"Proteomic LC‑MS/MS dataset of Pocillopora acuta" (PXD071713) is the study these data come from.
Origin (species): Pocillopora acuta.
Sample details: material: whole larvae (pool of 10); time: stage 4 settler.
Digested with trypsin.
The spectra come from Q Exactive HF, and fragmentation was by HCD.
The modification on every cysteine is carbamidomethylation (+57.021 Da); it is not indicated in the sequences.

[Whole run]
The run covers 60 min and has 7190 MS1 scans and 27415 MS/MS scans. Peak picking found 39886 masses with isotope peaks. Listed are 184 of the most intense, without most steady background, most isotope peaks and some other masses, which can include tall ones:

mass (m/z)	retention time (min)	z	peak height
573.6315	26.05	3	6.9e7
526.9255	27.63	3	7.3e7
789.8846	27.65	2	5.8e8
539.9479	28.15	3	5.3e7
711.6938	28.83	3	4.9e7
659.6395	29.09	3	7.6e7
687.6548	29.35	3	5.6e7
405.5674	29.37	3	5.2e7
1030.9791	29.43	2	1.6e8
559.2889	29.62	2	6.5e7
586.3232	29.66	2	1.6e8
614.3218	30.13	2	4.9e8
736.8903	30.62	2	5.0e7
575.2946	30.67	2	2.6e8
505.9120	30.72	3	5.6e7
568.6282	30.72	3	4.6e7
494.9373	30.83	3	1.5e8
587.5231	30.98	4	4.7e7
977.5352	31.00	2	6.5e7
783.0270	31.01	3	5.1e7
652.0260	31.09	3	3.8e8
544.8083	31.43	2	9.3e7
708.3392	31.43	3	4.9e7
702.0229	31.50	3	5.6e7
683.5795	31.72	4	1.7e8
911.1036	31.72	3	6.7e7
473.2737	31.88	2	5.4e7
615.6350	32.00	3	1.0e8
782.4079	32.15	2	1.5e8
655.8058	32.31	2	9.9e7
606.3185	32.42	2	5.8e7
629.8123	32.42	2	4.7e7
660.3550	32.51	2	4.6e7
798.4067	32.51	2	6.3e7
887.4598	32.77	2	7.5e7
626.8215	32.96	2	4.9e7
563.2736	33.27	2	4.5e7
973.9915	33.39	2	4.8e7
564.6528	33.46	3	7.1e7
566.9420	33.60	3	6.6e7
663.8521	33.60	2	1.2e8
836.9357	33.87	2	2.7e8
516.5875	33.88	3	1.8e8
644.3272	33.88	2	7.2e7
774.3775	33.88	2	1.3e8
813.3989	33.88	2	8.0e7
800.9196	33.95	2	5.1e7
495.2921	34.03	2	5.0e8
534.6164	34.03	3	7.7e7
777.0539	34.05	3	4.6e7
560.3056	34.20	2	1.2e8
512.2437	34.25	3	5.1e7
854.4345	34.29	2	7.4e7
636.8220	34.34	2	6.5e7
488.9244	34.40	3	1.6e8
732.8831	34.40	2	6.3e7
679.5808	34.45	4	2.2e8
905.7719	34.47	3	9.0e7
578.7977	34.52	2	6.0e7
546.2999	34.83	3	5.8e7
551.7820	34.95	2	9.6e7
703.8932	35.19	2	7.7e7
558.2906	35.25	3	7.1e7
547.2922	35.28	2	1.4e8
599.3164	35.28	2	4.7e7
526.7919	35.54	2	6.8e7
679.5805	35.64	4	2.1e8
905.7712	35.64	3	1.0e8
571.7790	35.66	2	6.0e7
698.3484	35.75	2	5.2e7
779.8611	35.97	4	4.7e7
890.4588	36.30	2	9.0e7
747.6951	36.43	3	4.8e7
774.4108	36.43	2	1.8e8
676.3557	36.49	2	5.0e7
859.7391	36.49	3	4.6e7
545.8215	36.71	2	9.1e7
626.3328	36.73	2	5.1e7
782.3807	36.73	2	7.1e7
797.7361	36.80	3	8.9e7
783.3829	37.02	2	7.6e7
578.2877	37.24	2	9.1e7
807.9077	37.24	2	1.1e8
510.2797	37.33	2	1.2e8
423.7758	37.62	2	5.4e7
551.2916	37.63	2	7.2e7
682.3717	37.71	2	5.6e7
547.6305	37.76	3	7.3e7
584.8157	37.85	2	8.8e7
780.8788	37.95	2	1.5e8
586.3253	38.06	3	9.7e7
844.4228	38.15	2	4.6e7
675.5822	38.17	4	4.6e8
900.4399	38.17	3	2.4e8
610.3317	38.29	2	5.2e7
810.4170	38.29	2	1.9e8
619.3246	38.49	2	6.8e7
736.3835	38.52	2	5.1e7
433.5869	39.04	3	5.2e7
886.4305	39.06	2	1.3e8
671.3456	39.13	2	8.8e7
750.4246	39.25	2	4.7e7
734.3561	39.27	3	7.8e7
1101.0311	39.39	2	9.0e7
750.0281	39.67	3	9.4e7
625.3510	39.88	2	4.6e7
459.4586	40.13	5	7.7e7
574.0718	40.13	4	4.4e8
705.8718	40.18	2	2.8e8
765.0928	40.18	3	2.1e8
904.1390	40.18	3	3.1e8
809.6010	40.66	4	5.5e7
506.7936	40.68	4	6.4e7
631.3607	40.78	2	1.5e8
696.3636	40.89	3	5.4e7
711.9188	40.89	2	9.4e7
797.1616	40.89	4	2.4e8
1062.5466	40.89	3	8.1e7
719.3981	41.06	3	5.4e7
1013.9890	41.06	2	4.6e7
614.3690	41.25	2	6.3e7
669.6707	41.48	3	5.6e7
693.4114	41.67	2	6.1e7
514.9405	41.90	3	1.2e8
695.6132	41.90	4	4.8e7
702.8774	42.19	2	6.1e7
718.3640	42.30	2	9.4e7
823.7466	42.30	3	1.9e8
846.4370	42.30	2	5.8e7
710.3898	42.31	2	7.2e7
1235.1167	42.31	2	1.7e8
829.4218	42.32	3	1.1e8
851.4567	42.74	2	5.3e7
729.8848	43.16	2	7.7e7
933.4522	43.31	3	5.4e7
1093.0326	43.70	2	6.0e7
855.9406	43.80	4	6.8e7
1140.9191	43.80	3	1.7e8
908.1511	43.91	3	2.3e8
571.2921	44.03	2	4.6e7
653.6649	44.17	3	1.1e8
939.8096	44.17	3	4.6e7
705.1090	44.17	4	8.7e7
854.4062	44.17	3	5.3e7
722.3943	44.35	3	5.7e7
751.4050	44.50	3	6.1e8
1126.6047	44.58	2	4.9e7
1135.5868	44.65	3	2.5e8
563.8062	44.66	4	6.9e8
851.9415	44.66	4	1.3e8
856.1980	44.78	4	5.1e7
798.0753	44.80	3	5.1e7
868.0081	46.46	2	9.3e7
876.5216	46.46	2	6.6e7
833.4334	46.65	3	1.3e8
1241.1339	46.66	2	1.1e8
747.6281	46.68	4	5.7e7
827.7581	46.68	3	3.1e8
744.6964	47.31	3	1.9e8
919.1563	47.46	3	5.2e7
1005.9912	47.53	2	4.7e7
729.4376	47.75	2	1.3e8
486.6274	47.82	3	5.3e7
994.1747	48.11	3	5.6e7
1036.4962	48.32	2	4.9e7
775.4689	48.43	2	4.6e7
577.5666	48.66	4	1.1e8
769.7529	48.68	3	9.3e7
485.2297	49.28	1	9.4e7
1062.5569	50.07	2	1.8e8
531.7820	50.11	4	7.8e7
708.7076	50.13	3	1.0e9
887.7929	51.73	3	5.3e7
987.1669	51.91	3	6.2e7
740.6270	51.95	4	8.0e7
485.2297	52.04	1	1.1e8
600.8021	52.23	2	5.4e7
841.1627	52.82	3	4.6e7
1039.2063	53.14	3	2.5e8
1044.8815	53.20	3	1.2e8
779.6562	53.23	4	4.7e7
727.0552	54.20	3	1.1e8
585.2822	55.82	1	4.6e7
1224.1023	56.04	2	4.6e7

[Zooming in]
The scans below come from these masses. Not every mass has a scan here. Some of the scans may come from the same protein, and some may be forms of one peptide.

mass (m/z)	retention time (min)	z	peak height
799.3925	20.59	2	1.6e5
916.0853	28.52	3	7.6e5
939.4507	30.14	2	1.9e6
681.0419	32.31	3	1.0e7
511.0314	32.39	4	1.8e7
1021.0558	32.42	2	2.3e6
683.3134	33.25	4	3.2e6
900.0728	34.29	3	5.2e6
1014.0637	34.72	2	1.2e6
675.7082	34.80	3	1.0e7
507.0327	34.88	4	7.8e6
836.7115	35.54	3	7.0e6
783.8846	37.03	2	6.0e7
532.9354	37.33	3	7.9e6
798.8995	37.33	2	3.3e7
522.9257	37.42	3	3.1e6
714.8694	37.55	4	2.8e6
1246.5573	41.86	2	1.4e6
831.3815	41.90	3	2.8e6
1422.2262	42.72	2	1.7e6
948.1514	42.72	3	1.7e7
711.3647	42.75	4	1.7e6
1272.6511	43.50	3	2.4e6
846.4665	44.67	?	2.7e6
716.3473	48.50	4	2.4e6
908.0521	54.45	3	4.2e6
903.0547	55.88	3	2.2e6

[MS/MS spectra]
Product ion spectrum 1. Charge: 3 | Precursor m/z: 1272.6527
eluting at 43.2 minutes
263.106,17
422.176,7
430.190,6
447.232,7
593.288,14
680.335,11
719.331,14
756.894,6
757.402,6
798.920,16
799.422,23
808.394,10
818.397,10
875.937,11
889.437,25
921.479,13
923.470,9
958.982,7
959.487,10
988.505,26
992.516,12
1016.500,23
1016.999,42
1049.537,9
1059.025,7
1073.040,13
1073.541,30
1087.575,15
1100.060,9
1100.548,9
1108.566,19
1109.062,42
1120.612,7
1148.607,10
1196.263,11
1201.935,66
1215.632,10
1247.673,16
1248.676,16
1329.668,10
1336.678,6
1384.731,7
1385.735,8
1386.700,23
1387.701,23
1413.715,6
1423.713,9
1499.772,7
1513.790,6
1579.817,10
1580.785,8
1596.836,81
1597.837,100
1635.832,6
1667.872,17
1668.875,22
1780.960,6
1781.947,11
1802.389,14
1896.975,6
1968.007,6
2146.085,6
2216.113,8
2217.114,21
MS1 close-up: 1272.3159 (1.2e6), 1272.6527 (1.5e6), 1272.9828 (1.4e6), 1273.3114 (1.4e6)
Interpretation: VLPGGQSFEWLRPQELLDAQQSSEKAEFVVGGASR, 90%
Source protein: Calpain catalytic domain-containing protein (pdam_00019720, A0A3M6TZA6, Pocillopora damicornis)
Ion assignments: 447.23 is y5+ | 875.94 is y17++ | 921.48 is y9+ | 992.52 is y10+ | 1120.61 is y11+ | 1201.94 is y33+++ | 1336.68 is y13+ | 1423.71 is y14+ | 1580.79 is y28-NH3++ | 1635.83 is b29++ | 1802.39 is y33++

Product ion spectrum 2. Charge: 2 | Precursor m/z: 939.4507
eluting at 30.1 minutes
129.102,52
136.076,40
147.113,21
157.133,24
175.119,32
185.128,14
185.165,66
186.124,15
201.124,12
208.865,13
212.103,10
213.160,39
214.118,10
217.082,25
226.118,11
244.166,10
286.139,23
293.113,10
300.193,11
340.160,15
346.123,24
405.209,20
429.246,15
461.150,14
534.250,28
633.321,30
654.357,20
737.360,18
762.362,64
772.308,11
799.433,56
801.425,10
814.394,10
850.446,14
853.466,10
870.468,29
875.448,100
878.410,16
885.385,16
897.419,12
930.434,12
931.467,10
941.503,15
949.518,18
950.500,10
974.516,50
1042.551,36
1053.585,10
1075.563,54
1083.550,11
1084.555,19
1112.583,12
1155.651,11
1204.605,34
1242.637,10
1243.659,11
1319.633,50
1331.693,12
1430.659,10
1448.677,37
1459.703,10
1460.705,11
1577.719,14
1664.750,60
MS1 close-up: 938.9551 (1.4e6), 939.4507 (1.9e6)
Interpretation: GDLMGCSITAAPNQIEAK isolated at M+2, 90%
Source protein: Calpain catalytic domain-containing protein (pdam_00019720, A0A3M6TZA6, Pocillopora damicornis)
Ion assignments: 129.10 is y1-H2O+ | 147.11 is y1+ | 201.12 is y2-NH3+ | 286.14 is b3+ | 799.43 is y7+ | 870.47 is y8+ | 941.50 is y9+ | 1042.55 is y10+

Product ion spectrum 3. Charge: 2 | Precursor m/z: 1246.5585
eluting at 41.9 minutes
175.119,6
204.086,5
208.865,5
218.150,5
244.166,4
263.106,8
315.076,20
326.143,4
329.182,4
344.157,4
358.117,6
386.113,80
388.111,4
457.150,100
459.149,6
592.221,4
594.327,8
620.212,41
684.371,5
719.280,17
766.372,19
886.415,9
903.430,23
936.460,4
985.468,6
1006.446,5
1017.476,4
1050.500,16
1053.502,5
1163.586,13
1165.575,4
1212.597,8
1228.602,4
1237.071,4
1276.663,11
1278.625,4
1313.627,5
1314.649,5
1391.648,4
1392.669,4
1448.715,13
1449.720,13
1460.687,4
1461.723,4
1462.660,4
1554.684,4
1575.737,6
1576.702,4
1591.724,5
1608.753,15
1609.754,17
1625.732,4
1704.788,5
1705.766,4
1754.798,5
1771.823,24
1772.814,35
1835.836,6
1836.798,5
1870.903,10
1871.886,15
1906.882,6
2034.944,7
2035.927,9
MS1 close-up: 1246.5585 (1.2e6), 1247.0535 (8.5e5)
Interpretation: GGQTIEAMEDFTGGLGEDFDFKK, 90%
Source protein: Calpain catalytic domain-containing protein (pdam_00019720, A0A3M6TZA6, Pocillopora damicornis)
Ion assignments: 326.14 is b4-H2O+ | 344.16 is b4+ | 684.37 is y5+ | 985.47 is y8+ | 1212.60 is y11+ | 1313.63 is y12+ | 1460.69 is y13+ | 1575.74 is y14+ | 1704.79 is y15+ | 1835.84 is y16+ | 1906.88 is y17+ | 2035.93 is y18+

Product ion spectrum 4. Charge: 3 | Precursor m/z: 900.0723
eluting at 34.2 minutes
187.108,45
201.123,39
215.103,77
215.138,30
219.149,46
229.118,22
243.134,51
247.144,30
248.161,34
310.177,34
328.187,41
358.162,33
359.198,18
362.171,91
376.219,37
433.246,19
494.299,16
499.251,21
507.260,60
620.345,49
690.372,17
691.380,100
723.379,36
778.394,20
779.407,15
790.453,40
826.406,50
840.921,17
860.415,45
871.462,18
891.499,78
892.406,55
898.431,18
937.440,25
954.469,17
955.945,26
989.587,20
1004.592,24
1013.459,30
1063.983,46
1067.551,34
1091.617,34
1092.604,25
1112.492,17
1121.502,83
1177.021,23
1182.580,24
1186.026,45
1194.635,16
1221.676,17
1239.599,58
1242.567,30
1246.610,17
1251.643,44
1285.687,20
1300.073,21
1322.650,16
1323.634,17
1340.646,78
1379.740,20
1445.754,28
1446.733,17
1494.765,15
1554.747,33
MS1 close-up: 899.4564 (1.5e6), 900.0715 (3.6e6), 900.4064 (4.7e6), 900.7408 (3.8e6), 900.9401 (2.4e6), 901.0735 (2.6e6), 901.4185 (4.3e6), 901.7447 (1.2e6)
Interpretation: VDLEDTDDDADDKCSLTVALMQTK, 99%
Source protein: Calpain catalytic domain-containing protein (pdam_00019720, A0A3M6TZA6, Pocillopora damicornis)
Ion assignments: 187.11 is a2+ | 201.12 is internal SL | 215.10 is b2+ | 215.14 is internal LT | 229.12 is internal DL | 243.13 is internal LE | 248.16 is y2+ | 310.18 is b3-H2O+ | 328.19 is b3+ | 358.16 is internal DLE | 376.22 is y3+ | 507.26 is y4+ | 620.35 is y5+ | 690.37 is y12++ | 691.38 is y6+ | 790.45 is y7+ | 840.92 is y15++ | 891.50 is y8+ | 898.43 is y16++ | 955.95 is y17++ | 1013.46 is y18++ | 1063.98 is y19++ | 1091.62 is y10+ | 1112.49 is y20-H2O++ | 1121.50 is y20++ | 1177.02 is y21-H2O++ | 1186.03 is y21++ | 1242.57 is y22++ | 1251.64 is y11+ | 1300.07 is y23++ | 1379.74 is y12+ | 1494.77 is y13+

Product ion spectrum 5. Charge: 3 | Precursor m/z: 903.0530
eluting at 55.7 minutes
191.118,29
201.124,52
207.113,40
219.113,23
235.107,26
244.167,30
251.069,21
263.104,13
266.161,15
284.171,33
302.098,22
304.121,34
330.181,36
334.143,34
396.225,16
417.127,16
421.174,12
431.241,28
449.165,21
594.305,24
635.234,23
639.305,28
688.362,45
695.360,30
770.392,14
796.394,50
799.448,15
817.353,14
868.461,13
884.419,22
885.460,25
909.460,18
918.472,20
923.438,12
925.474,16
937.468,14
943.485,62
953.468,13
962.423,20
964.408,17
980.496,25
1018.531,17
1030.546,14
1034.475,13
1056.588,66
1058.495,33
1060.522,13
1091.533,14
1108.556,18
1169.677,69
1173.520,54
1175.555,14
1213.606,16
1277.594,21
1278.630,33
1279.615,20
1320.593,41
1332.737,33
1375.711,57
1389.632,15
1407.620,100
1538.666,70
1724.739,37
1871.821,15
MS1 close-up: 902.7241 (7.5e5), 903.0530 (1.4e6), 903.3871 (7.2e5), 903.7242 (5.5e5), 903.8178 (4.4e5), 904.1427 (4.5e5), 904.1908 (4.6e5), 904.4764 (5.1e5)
Interpretation: LSFADDGEFWMSFDDFTTYFHK isolated at M+1, 99%
Source protein: Calpain catalytic domain-containing protein (pdam_00019720, A0A3M6TZA6, Pocillopora damicornis)
Ion assignments: 201.12 is b2+ | 266.16 is y2-H2O+ | 284.17 is y2+ | 302.10 is internal ADD | 330.18 is b3-H2O+ | 334.14 is internal FAD | 417.13 is internal DDGE | 421.17 is internal SFAD | 431.24 is y3+ | 449.17 is internal FADD | 594.31 is y4+ | 695.36 is y5+ | 796.39 is y6+ | 964.41 is b9-H2O+ | 1058.50 is y8+ | 1173.52 is y9+ | 1320.59 is y10+ | 1389.63 is y11-H2O+ | 1407.62 is y11+ | 1538.67 is y12+ | 1724.74 is y13+ | 1871.82 is y14+

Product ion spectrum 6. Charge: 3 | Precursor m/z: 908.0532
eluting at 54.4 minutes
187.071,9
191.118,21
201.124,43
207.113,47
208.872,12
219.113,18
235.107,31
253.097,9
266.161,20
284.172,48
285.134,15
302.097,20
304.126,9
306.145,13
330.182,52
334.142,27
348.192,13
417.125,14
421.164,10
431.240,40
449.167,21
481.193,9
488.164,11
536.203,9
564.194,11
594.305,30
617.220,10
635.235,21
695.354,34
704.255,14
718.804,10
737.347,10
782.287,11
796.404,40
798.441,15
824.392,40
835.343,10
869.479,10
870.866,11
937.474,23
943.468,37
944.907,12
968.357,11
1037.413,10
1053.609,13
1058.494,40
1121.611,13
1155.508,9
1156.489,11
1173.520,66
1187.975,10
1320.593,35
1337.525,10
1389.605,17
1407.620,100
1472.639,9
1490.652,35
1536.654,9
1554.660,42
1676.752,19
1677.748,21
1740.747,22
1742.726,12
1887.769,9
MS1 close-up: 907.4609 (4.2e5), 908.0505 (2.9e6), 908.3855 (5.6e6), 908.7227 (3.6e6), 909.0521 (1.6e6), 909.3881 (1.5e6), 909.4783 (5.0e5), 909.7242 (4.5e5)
Interpretation: LSFADDGEFWM(+15.99)SFDDFTTYFHK, 99%
Source protein: Calpain catalytic domain-containing protein (pdam_00019720, A0A3M6TZA6, Pocillopora damicornis)
Ion assignments: 187.07 is internal AD | 191.12 is internal FA-CO | 201.12 is b2+ | 207.11 is internal SF-CO | 219.11 is internal FA | 235.11 is internal SF | 266.16 is y2-H2O+ | 284.17 is y2+ | 285.13 is internal FH | 302.10 is internal ADD | 306.15 is internal SFA | 330.18 is b3-H2O+ | 334.14 is internal FAD | 348.19 is b3+ | 417.13 is internal DDGE | 431.24 is y3+ | 449.17 is internal FADD | 481.19 is internal FWM(+15.99) | 594.31 is y4+ | 695.35 is y5+ | 796.40 is y6+ | 835.34 is b8+ | 870.87 is y13++ | 943.47 is y7+ | 1058.49 is y8+ | 1155.51 is y9-H2O+ | 1156.49 is y9-NH3+ | 1173.52 is y9+ | 1187.98 is y19++ | 1320.59 is y10+ | 1389.61 is y11-H2O+ | 1407.62 is y11+ | 1490.65 is y12-CH4SO+ | 1536.65 is y12-H2O+ | 1554.66 is y12+ | 1740.75 is y13+

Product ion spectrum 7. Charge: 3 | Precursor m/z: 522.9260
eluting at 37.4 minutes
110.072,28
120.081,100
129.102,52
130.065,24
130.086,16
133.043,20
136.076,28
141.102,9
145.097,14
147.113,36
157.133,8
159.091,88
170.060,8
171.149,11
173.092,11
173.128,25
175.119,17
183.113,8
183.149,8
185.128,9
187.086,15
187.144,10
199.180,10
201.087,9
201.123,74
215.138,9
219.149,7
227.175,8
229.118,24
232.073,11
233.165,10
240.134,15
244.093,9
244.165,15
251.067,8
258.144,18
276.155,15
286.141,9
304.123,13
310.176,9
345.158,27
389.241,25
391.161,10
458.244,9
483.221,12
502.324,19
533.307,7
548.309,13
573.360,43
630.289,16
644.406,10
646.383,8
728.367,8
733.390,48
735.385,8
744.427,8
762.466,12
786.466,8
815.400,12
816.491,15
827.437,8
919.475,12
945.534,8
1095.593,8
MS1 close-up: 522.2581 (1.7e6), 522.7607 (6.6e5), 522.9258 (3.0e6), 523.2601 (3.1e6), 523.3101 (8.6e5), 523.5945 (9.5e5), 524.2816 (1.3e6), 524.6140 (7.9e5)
Interpretation: EKNEFWCALLEK, 99%
Source protein: Calpain catalytic domain-containing protein (pdam_00019720, A0A3M6TZA6, Pocillopora damicornis)
Ion assignments: 120.08 is F immonium | 129.10 is y1-H2O+ | 130.09 is y1-NH3+ | 133.04 is C(cam) immonium | 147.11 is y1+ | 159.09 is W immonium | 240.13 is b2-H2O+ | 258.14 is b2+ | 276.16 is y2+ | 345.16 is internal CAL | 389.24 is y3+ | 391.16 is internal NEF | 458.24 is internal CALL | 483.22 is b4-H2O+ | 502.32 is y4+ | 573.36 is y5+ | 630.29 is b5-H2O+ | 733.39 is y6+ | 919.48 is y7+

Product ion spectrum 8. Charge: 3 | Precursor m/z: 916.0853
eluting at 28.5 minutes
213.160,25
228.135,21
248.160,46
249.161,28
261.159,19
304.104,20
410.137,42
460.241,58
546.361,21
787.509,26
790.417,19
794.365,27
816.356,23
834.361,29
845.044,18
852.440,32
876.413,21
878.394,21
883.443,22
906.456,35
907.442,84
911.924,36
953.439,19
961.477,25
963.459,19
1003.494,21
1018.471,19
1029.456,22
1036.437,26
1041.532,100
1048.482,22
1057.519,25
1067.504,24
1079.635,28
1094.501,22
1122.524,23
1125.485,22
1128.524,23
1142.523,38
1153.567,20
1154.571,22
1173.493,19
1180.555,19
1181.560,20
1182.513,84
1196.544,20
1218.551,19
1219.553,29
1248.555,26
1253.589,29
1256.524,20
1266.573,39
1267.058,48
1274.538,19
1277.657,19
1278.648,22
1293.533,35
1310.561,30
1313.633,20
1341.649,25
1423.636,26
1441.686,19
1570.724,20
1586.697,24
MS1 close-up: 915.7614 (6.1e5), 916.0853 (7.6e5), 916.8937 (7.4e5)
Interpretation: IFSEHDADNSGTMDM(+15.99)YELQSALKK, 75%; IFSEHDADNSGTM(+15.99)DMYELQSALKK, 15%
These differ only in where the modification sits.
Source protein: a variant or close relative of Calpain catalytic domain-containing protein (pdam_00019720, A0A3M6TZA6, Pocillopora damicornis)
Ion assignments (first sequence): 261.16 is b2+ | 546.36 is y5+ | 787.51 is y7+ | 878.39 is y23+++ | 907.44 is y16-H2O++ | 1173.49 is b11+ | 1256.52 is b12-H2O+ | 1274.54 is b12+ | 1341.65 is y11+
Probably mixed in: DFM(+15.99)IQGGDFTNGDGTGGK, charge 2, m/z 916.89; its peaks: 410.14 is b3+ | 953.44 is y10+ | 1125.49 is y12+ | 1182.51 is y13+ | 1310.56 is y14+

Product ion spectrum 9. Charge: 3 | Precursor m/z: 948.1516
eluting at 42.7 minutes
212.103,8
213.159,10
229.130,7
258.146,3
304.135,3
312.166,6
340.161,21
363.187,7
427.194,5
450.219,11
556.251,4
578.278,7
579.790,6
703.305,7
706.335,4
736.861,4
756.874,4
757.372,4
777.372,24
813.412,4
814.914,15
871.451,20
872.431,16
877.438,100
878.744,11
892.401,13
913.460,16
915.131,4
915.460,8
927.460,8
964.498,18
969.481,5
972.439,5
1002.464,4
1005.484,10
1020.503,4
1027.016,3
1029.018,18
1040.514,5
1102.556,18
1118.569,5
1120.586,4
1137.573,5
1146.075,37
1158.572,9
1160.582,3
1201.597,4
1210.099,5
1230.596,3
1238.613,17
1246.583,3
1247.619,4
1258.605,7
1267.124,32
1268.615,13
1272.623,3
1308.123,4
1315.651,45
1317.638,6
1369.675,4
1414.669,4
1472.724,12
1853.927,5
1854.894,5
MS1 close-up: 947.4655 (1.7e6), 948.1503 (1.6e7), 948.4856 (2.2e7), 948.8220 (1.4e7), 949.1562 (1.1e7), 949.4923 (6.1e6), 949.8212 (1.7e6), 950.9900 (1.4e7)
Against scan 1, the neutral mass is about 973.50 Da lighter. Shifted by that mass, divided by the ion's charge: that scan's y14+ to 450.22 (y4+ here), y33++ to 1315.65 (y23++ here), y33+++ to 877.44 (y23+++ here).
Interpretation: VLPGGQSFEWLRPQELLDAQQSSEK, 99%
Source protein: Calpain catalytic domain-containing protein (pdam_00019720, A0A3M6TZA6, Pocillopora damicornis)
Ion assignments: 212.10 is internal PGG | 213.16 is b2+ | 258.15 is y2-H2O+ | 340.16 is internal PGGQ | 363.19 is y3+ | 427.19 is internal PGGQS | 450.22 is y4+ | 578.28 is y5+ | 706.34 is y6+ | 736.86 is y13++ | 777.37 is y7+ | 814.91 is y14++ | 871.45 is y15++ | 877.44 is y23+++ | 892.40 is y8+ | 915.13 is y24+++ | 915.46 is b9+ | 964.50 is y16++ | 1005.48 is y9+ | 1020.50 is y17-NH3++ | 1029.02 is y17++ | 1102.56 is y18++ | 1118.57 is y10+ | 1146.08 is y19++ | 1210.10 is y20++ | 1230.60 is y11-NH3+ | 1238.61 is y21++ | 1247.62 is y11+ | 1258.61 is y22-NH3++ | 1267.12 is y22++ | 1315.65 is y23++ | 1472.72 is y13+

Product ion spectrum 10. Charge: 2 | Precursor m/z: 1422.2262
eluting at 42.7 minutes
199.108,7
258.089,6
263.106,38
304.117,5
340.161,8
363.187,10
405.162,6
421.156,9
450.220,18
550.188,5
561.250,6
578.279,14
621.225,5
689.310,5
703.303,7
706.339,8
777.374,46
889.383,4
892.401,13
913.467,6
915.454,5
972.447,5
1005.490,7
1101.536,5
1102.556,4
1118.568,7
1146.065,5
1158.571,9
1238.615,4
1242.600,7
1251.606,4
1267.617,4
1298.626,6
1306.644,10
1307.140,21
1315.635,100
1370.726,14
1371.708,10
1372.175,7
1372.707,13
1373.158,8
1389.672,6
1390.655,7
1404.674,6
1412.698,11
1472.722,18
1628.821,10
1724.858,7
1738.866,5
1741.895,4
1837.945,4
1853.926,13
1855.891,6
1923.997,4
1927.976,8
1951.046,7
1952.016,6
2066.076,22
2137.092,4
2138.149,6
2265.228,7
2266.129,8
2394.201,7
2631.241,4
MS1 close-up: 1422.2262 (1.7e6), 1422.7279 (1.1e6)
Interpretation: VLPGGQSFEWLRPQELLDAQQSSEK isolated at M+1, 99%
Source protein: Calpain catalytic domain-containing protein (pdam_00019720, A0A3M6TZA6, Pocillopora damicornis)
Ion assignments: 340.16 is internal PGGQ | 363.19 is y3+ | 450.22 is y4+ | 561.25 is y5-NH3+ | 578.28 is y5+ | 689.31 is y6-NH3+ | 706.34 is y6+ | 777.37 is y7+ | 892.40 is y8+ | 915.45 is b9+ | 1005.49 is y9+ | 1101.54 is b10+ | 1102.56 is y18++ | 1118.57 is y10+ | 1146.07 is y19++ | 1238.62 is y21++ | 1306.64 is y23-H2O++ | 1307.14 is y23-NH3++ | 1315.64 is y23++ | 1370.73 is b12+ | 1372.18 is y24++ | 1412.70 is precursor-H2O++ | 1472.72 is y13+ | 1628.82 is y14+ | 1724.86 is b15+ | 1741.90 is y15+ | 1837.95 is b16+ | 1927.98 is y16+ | 1951.05 is b17+ | 2066.08 is b18+ | 2137.09 is b19+

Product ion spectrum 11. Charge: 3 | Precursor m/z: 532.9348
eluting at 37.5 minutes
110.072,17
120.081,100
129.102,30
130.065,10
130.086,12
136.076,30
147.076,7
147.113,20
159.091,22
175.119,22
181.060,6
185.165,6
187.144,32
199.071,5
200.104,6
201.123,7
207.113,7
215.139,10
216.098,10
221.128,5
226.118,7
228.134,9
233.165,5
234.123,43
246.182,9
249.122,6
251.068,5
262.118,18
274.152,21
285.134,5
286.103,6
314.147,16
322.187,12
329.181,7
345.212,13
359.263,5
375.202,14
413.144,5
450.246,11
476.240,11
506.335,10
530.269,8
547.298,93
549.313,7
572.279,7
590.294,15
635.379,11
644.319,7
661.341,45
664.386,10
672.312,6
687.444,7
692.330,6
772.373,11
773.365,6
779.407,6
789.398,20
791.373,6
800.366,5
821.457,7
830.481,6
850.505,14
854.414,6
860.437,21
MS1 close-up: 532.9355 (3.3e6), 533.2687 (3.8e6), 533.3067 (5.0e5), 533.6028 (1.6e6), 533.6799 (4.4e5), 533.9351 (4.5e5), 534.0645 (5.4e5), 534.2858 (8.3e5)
Interpretation: NFLNTFAQNPQFR, 99%
Source protein: Calpain catalytic domain-containing protein (pdam_00019720, A0A3M6TZA6, Pocillopora damicornis)
Ion assignments: 120.08 is F immonium | 175.12 is y1+ | 200.10 is internal AQ | 216.10 is internal NT | 221.13 is internal TF-CO | 226.12 is internal PQ | 228.13 is internal LN | 234.12 is a2+ | 249.12 is internal TF | 262.12 is b2+ | 274.15 is y4++ | 314.15 is internal AQN | 322.19 is y2+ | 329.18 is internal LNT | 375.20 is b3+ | 450.25 is y3+ | 530.27 is y4-NH3+ | 547.30 is y4+ | 572.28 is b5-H2O+ | 590.29 is b5+ | 644.32 is y5-NH3+ | 661.34 is y5+ | 772.37 is y6-NH3+ | 789.40 is y6+ | 791.37 is b7-NH3+ | 860.44 is y7+

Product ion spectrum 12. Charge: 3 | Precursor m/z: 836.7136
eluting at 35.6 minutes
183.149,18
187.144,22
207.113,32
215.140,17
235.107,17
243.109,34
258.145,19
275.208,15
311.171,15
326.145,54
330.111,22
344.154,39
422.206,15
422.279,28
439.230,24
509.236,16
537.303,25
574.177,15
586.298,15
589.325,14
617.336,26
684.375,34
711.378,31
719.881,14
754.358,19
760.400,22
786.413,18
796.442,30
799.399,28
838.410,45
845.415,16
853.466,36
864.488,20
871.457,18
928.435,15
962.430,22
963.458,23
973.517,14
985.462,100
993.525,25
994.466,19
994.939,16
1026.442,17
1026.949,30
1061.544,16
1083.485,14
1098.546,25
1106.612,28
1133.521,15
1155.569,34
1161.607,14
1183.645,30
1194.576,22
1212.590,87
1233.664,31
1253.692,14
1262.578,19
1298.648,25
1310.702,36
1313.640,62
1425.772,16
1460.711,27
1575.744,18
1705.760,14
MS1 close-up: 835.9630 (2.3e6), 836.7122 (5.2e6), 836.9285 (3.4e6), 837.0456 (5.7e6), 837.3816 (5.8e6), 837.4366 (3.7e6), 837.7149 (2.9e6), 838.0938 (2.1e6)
Relative to scan 3, the neutral mass is about 16.02 Da heavier. Recurring here: scan 3's b4+, y5+, y8+, y11+, y12+, y13+ and y14+.
Interpretation: GGQTIEAM(+15.99)EDFTGGLGEDFDFKK, 99%
Source protein: Calpain catalytic domain-containing protein (pdam_00019720, A0A3M6TZA6, Pocillopora damicornis)
Ion assignments: 187.14 is internal TI-CO | 215.14 is internal TI | 243.11 is b3+ | 275.21 is y2+ | 326.15 is b4-H2O+ | 344.15 is b4+ | 422.28 is y3+ | 439.23 is b5-H2O+ | 537.30 is y4+ | 684.38 is y5+ | 799.40 is y6+ | 928.44 is y7+ | 985.46 is y8+ | 1026.44 is y18++ | 1026.95 is y18++ iso1 | 1098.55 is y9+ | 1133.52 is y20++ | 1155.57 is y10+ | 1194.58 is y11-H2O+ | 1212.59 is y11+ | 1313.64 is y12+ | 1460.71 is y13+ | 1575.74 is y14+

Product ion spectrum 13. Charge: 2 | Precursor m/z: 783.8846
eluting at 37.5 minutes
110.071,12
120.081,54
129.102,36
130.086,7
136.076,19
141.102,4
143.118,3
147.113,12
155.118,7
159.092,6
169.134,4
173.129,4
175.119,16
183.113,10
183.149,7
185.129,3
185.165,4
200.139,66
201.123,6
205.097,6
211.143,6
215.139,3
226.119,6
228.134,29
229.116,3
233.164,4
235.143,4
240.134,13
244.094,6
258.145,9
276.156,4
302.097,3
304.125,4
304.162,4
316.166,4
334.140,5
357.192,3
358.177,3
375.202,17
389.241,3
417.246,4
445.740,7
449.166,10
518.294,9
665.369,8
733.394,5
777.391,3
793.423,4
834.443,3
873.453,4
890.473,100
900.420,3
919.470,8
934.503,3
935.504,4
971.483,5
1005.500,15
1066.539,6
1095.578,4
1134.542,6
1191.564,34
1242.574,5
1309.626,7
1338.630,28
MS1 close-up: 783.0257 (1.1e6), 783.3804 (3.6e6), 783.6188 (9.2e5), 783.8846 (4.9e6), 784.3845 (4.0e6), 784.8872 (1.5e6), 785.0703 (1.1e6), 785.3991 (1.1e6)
The same neutral mass as scan 7, at another charge and at about the same time. Recurring here: scan 7's b2+, y1+, y2+, y3+, y6+ and y7+.
Interpretation: EKNEFWCALLEK, 95%
Source protein: Calpain catalytic domain-containing protein (pdam_00019720, A0A3M6TZA6, Pocillopora damicornis)
Ion assignments: 120.08 is F immonium | 129.10 is y1-H2O+ | 130.09 is y1-NH3+ | 147.11 is y1+ | 159.09 is W immonium | 240.13 is b2-H2O+ | 258.15 is b2+ | 276.16 is y2+ | 389.24 is y3+ | 733.39 is y6+ | 919.47 is y7+ | 1066.54 is y8+ | 1309.63 is y10+
Probably mixed in: NLFGEDPQFTIER, charge 2, m/z 783.38; its peaks: 175.12 is y1+ | 228.13 is b2+ | 304.16 is y2+ | 375.20 is b3+ | 417.25 is y3+ | 518.29 is y4+ | 793.42 is y6+ | 890.47 is y7+ | 1005.50 is y8+ | 1134.54 is y9+ | 1191.56 is y10+ | 1338.63 is y11+

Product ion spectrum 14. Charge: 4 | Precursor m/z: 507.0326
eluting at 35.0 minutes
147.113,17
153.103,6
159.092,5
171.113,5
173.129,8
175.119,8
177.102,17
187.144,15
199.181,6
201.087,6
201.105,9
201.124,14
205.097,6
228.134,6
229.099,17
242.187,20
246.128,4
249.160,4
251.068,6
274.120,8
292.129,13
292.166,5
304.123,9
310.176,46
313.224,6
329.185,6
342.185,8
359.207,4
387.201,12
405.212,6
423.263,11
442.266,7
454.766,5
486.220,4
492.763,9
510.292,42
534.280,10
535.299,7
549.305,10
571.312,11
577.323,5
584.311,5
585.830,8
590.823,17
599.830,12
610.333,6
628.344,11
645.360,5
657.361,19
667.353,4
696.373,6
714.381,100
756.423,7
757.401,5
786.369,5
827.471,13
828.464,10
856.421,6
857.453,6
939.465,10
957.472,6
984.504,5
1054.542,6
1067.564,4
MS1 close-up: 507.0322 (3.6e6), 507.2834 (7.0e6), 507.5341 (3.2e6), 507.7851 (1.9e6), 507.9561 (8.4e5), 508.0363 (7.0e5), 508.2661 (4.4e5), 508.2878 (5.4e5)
Interpretation: LKAEEGKPMLTIGFSIYK, 99%
Source protein: Calpain catalytic domain-containing protein (pdam_00019720, A0A3M6TZA6, Pocillopora damicornis)
Ion assignments: 147.11 is y1+ | 171.11 is internal IG | 173.13 is internal SI-CO | 177.10 is internal GF-CO | 201.09 is internal AE | 201.11 is internal PM-CO | 201.12 is internal SI | 205.10 is internal GF | 229.10 is internal PM | 242.19 is b2+ | 274.12 is internal GFS-H2O | 292.13 is internal GFS | 292.17 is y2-H2O+ | 310.18 is y2+ | 313.22 is b3+ | 329.19 is y5++ | 342.19 is internal PML | 405.21 is internal IGFS | 423.26 is y3+ | 442.27 is b4+ | 492.76 is b9++ | 510.29 is y4+ | 549.31 is b10++ | 571.31 is b5+ | 590.82 is b11-H2O++ | 599.83 is b11++ | 657.36 is y5+ | 696.37 is y6-H2O+ | 714.38 is y6+ | 756.42 is b7+ | 827.47 is y7+

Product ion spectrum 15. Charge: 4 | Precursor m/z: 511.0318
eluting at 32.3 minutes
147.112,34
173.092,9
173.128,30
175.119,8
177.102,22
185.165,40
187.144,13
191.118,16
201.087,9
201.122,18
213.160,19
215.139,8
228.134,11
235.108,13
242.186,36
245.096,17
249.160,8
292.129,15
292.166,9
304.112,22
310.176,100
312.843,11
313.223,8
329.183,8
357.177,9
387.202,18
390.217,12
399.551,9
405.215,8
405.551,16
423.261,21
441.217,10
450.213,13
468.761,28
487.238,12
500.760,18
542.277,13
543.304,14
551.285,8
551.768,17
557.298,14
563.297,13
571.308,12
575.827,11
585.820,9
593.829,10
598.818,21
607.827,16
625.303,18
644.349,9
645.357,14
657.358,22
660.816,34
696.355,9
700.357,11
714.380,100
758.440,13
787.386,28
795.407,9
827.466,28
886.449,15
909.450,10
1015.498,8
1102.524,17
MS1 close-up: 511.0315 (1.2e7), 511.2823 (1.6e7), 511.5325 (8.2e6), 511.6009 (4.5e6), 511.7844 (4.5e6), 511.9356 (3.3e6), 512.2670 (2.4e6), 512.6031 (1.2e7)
Relative to scan 14, the neutral mass is about 16.00 Da heavier. The peaks in common include scan 14's b5+, y1+, y2+, y3+, y5+, y5++, y6+ and y7+. Shifted by that mass, divided by the ion's charge: scan 14's b9++ to 500.76, b10++ to 557.30, b11++ to 607.83.
Interpretation: LKAEEGKPM(+15.99)LTIGFSIYK, 99%
Source protein: Calpain catalytic domain-containing protein (pdam_00019720, A0A3M6TZA6, Pocillopora damicornis)
Ion assignments: 147.11 is y1+ | 242.19 is b2+ | 292.13 is internal GFS | 292.17 is y2-H2O+ | 310.18 is y2+ | 313.22 is b3+ | 329.18 is y5++ | 405.22 is internal IGFS | 405.55 is b11+++ | 423.26 is y3+ | 500.76 is b9++ | 557.30 is b10++ | 571.31 is b5+ | 585.82 is y10-H2O++ | 598.82 is b11-H2O++ | 607.83 is b11++ | 657.36 is y5+ | 714.38 is y6+ | 827.47 is y7+

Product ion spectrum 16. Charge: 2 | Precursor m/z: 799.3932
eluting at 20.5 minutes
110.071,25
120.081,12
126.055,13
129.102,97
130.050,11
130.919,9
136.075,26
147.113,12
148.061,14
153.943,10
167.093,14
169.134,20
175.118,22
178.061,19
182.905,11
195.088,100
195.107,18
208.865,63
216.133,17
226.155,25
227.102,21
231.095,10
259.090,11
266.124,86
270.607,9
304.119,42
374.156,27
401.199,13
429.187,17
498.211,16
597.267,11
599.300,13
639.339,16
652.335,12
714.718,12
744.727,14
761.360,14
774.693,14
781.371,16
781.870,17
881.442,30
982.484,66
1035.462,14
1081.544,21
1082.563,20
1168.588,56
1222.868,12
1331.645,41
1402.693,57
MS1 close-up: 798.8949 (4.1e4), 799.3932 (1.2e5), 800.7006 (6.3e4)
Interpretation: GHAYSVTGATTVNYR isolated at M+1, 99%
Source protein: Calpain catalytic domain-containing protein (pdam_00019720, A0A3M6TZA6, Pocillopora damicornis)
Ion assignments: 110.07 is H immonium | 136.08 is Y immonium | 167.09 is a2+ | 175.12 is y1+ | 195.09 is b2+ | 266.12 is b3+ | 429.19 is b4+ | 498.21 is b5-H2O+ | 597.27 is b6-H2O+ | 652.34 is y5+ | 761.36 is y14-H2O++ | 881.44 is y8+ | 982.48 is y9+ | 1081.54 is y10+ | 1168.59 is y11+ | 1331.65 is y12+ | 1402.69 is y13+

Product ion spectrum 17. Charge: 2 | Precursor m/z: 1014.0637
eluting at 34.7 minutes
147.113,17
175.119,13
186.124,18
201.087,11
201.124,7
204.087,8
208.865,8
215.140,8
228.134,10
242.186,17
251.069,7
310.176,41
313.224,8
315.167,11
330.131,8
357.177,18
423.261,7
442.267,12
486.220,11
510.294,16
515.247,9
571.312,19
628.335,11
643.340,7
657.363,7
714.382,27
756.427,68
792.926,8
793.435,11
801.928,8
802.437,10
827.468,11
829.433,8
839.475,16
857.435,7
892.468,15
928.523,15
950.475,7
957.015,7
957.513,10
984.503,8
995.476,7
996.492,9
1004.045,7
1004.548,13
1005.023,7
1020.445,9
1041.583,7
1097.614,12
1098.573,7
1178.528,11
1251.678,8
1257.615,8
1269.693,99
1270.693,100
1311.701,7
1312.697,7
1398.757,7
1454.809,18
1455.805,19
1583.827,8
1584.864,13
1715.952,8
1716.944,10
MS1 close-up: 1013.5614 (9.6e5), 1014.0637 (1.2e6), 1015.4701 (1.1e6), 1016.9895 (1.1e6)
Interpretation: LKAEEGKPMLTIGFSIYK isolated at M+2, 99%
Source protein: Calpain catalytic domain-containing protein (pdam_00019720, A0A3M6TZA6, Pocillopora damicornis)
Ion assignments: 147.11 is y1+ | 186.12 is internal GK | 201.09 is internal AE | 201.12 is internal SI | 215.14 is internal LT | 242.19 is b2+ | 310.18 is y2+ | 313.22 is b3+ | 315.17 is internal EGK | 330.13 is internal AEE | 423.26 is y3+ | 442.27 is b4+ | 510.29 is y4+ | 571.31 is b5+ | 628.34 is b6+ | 657.36 is y5+ | 714.38 is y6+ | 756.43 is b7+ | 792.93 is b15-H2O++ | 801.93 is b15++ | 827.47 is y7+ | 892.47 is y16++ | 928.52 is y8+ | 1004.05 is precursor-H2O++ | 1004.55 is precursor-NH3++ | 1097.61 is b10+ | 1251.68 is y11-H2O+ | 1269.69 is y11+ | 1270.69 is y11+ iso1 | 1454.81 is y13+ | 1455.81 is y13+ iso1 | 1584.86 is b15-H2O+ | 1715.95 is b16+ | 1716.94 is b16+ iso1

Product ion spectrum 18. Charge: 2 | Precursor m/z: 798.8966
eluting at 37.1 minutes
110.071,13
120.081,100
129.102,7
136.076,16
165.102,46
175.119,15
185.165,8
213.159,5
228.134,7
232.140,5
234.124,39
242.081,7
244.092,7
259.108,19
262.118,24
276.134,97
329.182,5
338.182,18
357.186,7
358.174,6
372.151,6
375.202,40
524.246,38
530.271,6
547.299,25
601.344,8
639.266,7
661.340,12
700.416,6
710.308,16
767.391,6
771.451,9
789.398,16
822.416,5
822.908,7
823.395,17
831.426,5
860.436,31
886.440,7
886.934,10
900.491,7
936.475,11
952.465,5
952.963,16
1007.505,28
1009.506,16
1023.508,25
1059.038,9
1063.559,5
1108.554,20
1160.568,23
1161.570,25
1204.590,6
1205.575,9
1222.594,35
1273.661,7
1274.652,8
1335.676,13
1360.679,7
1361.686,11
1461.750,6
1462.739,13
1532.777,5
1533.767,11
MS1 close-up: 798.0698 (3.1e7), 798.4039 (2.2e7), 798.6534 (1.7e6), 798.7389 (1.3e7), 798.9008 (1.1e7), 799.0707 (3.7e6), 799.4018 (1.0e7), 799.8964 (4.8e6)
Same neutral mass as scan 11, at another charge and at about the same time. Shared peaks include that scan's b2+, b3+, y1+, y4+, y5+, y6+ and y7+.
Interpretation: NFLNTFAQNPQFR, 99%
Source protein: Calpain catalytic domain-containing protein (pdam_00019720, A0A3M6TZA6, Pocillopora damicornis)
Ion assignments: 120.08 is F immonium | 175.12 is y1+ | 228.13 is internal LN | 234.12 is a2+ | 262.12 is b2+ | 329.18 is internal LNT | 358.17 is b3-NH3+ | 375.20 is b3+ | 530.27 is y4-NH3+ | 547.30 is y4+ | 661.34 is y5+ | 789.40 is y6+ | 860.44 is y7+ | 1007.51 is y8+ | 1108.55 is y9+ | 1204.59 is y10-H2O+ | 1205.58 is y10-NH3+ | 1222.59 is y10+ | 1335.68 is y11+
Probably mixed in: FQVIDQQATSLHSLIADGEYR, charge 3, m/z 797.74; its peaks: 276.13 is b2+ | 338.18 is y2+ | 524.25 is y4+ | 710.31 is y6+ | 823.40 is y7+ | 936.48 is y8+ | 1023.51 is y9+ | 1160.57 is y10+ | 1360.68 is y12+ | 1532.78 is y14+

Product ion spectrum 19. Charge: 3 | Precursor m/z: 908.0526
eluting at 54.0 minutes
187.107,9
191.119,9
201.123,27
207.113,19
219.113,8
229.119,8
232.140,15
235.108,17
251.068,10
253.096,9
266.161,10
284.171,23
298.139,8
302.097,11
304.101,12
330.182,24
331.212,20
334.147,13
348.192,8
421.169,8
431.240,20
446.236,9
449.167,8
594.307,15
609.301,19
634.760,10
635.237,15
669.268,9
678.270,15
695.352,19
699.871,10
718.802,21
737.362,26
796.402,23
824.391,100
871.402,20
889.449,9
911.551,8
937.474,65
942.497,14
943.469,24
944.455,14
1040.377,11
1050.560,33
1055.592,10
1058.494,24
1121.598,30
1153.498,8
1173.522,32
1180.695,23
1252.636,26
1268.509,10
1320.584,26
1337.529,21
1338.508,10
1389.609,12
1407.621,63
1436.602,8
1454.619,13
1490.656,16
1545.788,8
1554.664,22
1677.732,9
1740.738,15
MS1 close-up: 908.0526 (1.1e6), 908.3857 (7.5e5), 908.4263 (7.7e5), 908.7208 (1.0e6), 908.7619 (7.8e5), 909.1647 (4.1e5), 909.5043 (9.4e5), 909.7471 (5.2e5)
The same precursor as scan 6 and at about the same time. The peaks in common include that scan's y6+, y7+, y8+, y9+, y10+, y11+, y12+ and y13+.
Interpretation: LSFADDGEFWM(+15.99)SFDDFTTYFHK, 99%
Source protein: Calpain catalytic domain-containing protein (pdam_00019720, A0A3M6TZA6, Pocillopora damicornis)
Ion assignments: 201.12 is b2+ | 266.16 is y2-H2O+ | 284.17 is y2+ | 302.10 is internal ADD | 330.18 is b3-H2O+ | 348.19 is b3+ | 421.17 is internal SFAD | 431.24 is y3+ | 449.17 is internal FADD | 594.31 is y4+ | 695.35 is y5+ | 796.40 is y6+ | 943.47 is y7+ | 1058.49 is y8+ | 1173.52 is y9+ | 1320.58 is y10+ | 1389.61 is y11-H2O+ | 1407.62 is y11+ | 1490.66 is y12-CH4SO+ | 1554.66 is y12+ | 1740.74 is y13+

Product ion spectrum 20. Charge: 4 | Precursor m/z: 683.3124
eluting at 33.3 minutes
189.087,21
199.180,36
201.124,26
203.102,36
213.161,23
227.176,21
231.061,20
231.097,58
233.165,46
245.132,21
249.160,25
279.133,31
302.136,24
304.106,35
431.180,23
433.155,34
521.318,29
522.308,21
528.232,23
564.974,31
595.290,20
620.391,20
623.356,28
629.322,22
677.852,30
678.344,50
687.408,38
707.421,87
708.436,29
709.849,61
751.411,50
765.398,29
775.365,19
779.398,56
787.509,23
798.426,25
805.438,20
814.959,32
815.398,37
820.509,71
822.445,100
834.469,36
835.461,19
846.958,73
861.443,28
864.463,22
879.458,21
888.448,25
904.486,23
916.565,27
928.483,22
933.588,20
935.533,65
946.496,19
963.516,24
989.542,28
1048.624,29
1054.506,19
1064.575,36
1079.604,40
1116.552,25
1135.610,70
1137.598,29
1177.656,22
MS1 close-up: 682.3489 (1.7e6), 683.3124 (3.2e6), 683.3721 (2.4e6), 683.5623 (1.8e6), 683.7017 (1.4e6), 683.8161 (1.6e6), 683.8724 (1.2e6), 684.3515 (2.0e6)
Interpretation: IFSEHDADNSGTMDMYELQSALKK, 60%; something unlisted, 40%
Source protein: a variant or close relative of Calpain catalytic domain-containing protein (pdam_00019720, A0A3M6TZA6, Pocillopora damicornis), if the peptide is right
Ion assignments: 233.17 is a2+ | 779.40 is y13++ | 787.51 is y7+ | 1079.60 is y9+

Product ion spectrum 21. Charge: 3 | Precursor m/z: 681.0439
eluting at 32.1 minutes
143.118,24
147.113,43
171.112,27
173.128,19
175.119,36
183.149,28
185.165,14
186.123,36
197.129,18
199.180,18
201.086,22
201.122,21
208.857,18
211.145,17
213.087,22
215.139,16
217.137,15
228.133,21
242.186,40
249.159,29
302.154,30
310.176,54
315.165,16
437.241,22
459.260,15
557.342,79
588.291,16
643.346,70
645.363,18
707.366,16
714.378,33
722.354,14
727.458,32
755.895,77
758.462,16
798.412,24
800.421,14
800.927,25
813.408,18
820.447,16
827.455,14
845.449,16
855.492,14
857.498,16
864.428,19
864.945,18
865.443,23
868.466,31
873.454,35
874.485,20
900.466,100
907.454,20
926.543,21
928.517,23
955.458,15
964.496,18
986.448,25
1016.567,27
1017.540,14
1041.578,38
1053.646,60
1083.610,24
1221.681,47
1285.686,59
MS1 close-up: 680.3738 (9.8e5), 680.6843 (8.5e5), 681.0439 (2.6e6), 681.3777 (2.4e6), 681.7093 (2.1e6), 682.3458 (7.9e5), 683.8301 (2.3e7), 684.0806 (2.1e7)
The same neutral mass as scan 15, at another charge and at about the same time. Shared peaks include that scan's b2+, y1+, y2+, y6+ and y7+.
Interpretation: LKAEEGKPM(+15.99)LTIGFSIYK, 90%
Source protein: Calpain catalytic domain-containing protein (pdam_00019720, A0A3M6TZA6, Pocillopora damicornis)
Ion assignments: 147.11 is y1+ | 242.19 is b2+ | 310.18 is y2+ | 315.17 is internal EGK | 643.35 is y11++ | 714.38 is y6+ | 800.42 is y14++ | 800.93 is b15-H2O++ | 827.46 is y7+ | 864.95 is y15++ | 865.44 is y15++ iso1 | 868.47 is y16-CH4SO++ | 900.47 is y16++ | 928.52 is y8+ | 1221.68 is y11-CH4SO+ | 1285.69 is y11+

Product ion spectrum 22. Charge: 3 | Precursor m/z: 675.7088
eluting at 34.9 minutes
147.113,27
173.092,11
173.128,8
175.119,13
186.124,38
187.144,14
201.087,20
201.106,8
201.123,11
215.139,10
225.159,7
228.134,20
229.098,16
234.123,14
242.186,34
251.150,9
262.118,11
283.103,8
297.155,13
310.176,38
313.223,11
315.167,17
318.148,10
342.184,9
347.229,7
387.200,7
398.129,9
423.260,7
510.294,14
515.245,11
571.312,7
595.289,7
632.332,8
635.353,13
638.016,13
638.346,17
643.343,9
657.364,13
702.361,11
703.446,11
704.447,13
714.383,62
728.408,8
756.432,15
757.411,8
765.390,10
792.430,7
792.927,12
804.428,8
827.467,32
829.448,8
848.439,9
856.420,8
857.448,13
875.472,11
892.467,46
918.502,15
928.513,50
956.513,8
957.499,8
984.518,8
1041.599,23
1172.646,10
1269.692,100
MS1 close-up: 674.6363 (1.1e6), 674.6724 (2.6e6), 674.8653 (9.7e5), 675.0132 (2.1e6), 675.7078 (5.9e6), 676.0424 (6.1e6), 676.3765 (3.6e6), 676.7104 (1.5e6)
The same neutral mass as scan 14, at another charge and at about the same time. Shared peaks include scan 14's b7+, y1+, y2+, y3+, y4+, y5+, y6+ and y7+.
Interpretation: LKAEEGKPMLTIGFSIYK, 99%
Source protein: Calpain catalytic domain-containing protein (pdam_00019720, A0A3M6TZA6, Pocillopora damicornis)
Ion assignments: 147.11 is y1+ | 173.09 is internal AE-CO | 173.13 is internal SI-CO | 186.12 is internal GK | 187.14 is internal LT-CO | 201.09 is internal AE | 201.11 is internal PM-CO | 201.12 is internal SI | 215.14 is internal LT | 225.16 is b2-NH3+ | 229.10 is internal PM | 242.19 is b2+ | 297.16 is internal EGK-H2O | 310.18 is y2+ | 313.22 is b3+ | 315.17 is internal EGK | 342.18 is internal PML | 423.26 is y3+ | 510.29 is y4+ | 571.31 is b5+ | 635.35 is y11++ | 638.02 is y17+++ | 638.35 is y17+++ iso1 | 657.36 is y5+ | 714.38 is y6+ | 756.43 is b7+ | 792.43 is y14++ | 792.93 is b15-H2O++ | 827.47 is y7+ | 848.44 is y15-NH3++ | 892.47 is y16++ | 928.51 is y8+ | 956.51 is y17++ | 984.52 is b9+ | 1041.60 is y9+ | 1172.65 is y10+ | 1269.69 is y11+

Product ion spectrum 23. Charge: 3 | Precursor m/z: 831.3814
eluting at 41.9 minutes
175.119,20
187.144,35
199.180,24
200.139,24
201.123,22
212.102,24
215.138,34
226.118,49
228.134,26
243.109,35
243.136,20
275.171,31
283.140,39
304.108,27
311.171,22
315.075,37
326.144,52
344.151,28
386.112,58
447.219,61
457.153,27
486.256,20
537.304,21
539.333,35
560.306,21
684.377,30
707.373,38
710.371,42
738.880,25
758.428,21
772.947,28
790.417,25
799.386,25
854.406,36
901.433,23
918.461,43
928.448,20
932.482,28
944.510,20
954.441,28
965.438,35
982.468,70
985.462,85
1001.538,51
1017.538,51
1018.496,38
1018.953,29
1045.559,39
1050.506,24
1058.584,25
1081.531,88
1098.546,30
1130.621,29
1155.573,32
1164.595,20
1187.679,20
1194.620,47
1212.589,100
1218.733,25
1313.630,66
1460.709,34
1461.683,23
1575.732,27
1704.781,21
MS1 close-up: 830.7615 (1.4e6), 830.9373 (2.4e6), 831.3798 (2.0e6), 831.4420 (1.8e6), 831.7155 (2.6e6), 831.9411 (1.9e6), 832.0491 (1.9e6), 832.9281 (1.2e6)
The same neutral mass as scan 3, at another charge and at about the same time. The peaks in common include that scan's b4+, y5+, y8+, y11+, y12+, y13+, y14+ and y15+.
Interpretation: GGQTIEAMEDFTGGLGEDFDFKK, 99%
Source protein: Calpain catalytic domain-containing protein (pdam_00019720, A0A3M6TZA6, Pocillopora damicornis)
Ion assignments: 228.13 is internal GGL | 243.11 is b3+ | 326.14 is b4-H2O+ | 344.15 is b4+ | 537.30 is y4+ | 684.38 is y5+ | 799.39 is y6+ | 928.45 is y7+ | 985.46 is y8+ | 1081.53 is y9-NH3+ | 1098.55 is y9+ | 1155.57 is y10+ | 1212.59 is y11+ | 1313.63 is y12+ | 1460.71 is y13+ | 1575.73 is y14+ | 1704.78 is y15+

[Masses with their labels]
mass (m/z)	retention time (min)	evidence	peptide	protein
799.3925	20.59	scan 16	GHAYSVTGATTVNYR isolated at M+1	Calpain catalytic domain-containing protein (A0A3M6TZA6)
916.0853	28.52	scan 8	IFSEHDADNSGTMDM(+15.99)YELQSALKK (site uncertain)	a variant or close relative of Calpain catalytic domain-containing protein (A0A3M6TZA6)
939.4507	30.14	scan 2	GDLMGCSITAAPNQIEAK isolated at M+2	Calpain catalytic domain-containing protein (A0A3M6TZA6)
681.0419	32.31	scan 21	LKAEEGKPM(+15.99)LTIGFSIYK	Calpain catalytic domain-containing protein (A0A3M6TZA6)
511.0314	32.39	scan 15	LKAEEGKPM(+15.99)LTIGFSIYK	Calpain catalytic domain-containing protein (A0A3M6TZA6)
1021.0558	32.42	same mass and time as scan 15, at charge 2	LKAEEGKPM(+15.99)LTIGFSIYK	Calpain catalytic domain-containing protein (A0A3M6TZA6)
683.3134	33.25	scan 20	IFSEHDADNSGTMDMYELQSALKK (uncertain)	a variant or close relative of Calpain catalytic domain-containing protein (A0A3M6TZA6), if the peptide is right
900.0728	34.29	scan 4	VDLEDTDDDADDKCSLTVALMQTK	Calpain catalytic domain-containing protein (A0A3M6TZA6)
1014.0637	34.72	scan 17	LKAEEGKPMLTIGFSIYK isolated at M+2	Calpain catalytic domain-containing protein (A0A3M6TZA6)
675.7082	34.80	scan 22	LKAEEGKPMLTIGFSIYK	Calpain catalytic domain-containing protein (A0A3M6TZA6)
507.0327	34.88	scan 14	LKAEEGKPMLTIGFSIYK	Calpain catalytic domain-containing protein (A0A3M6TZA6)
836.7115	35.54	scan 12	GGQTIEAM(+15.99)EDFTGGLGEDFDFKK	Calpain catalytic domain-containing protein (A0A3M6TZA6)
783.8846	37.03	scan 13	EKNEFWCALLEK	Calpain catalytic domain-containing protein (A0A3M6TZA6)
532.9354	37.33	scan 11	NFLNTFAQNPQFR	Calpain catalytic domain-containing protein (A0A3M6TZA6)
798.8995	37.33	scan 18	NFLNTFAQNPQFR	Calpain catalytic domain-containing protein (A0A3M6TZA6)
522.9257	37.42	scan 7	EKNEFWCALLEK	Calpain catalytic domain-containing protein (A0A3M6TZA6)
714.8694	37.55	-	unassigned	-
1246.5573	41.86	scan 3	GGQTIEAMEDFTGGLGEDFDFKK	Calpain catalytic domain-containing protein (A0A3M6TZA6)
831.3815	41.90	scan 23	GGQTIEAMEDFTGGLGEDFDFKK	Calpain catalytic domain-containing protein (A0A3M6TZA6)
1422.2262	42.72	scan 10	VLPGGQSFEWLRPQELLDAQQSSEK isolated at M+1	Calpain catalytic domain-containing protein (A0A3M6TZA6)
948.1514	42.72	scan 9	VLPGGQSFEWLRPQELLDAQQSSEK	Calpain catalytic domain-containing protein (A0A3M6TZA6)
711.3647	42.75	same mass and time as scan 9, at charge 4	VLPGGQSFEWLRPQELLDAQQSSEK	Calpain catalytic domain-containing protein (A0A3M6TZA6)
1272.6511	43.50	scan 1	VLPGGQSFEWLRPQELLDAQQSSEKAEFVVGGASR	Calpain catalytic domain-containing protein (A0A3M6TZA6)
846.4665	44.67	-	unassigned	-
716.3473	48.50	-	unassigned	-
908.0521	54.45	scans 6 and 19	LSFADDGEFWM(+15.99)SFDDFTTYFHK	Calpain catalytic domain-containing protein (A0A3M6TZA6)
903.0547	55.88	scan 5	LSFADDGEFWMSFDDFTTYFHK isolated at M+1	Calpain catalytic domain-containing protein (A0A3M6TZA6)

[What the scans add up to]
- Scans 1, 2, 3, 4, 5, 6, 7, 8, 9, 10, 11, 12, 13, 14, 15, 16, 17, 18, 19, 21, 22 and 23: 11 peptides of Calpain catalytic domain-containing protein (pdam_00019720, A0A3M6TZA6, Pocillopora damicornis) or of its close relatives. Scan 20 may belong here too.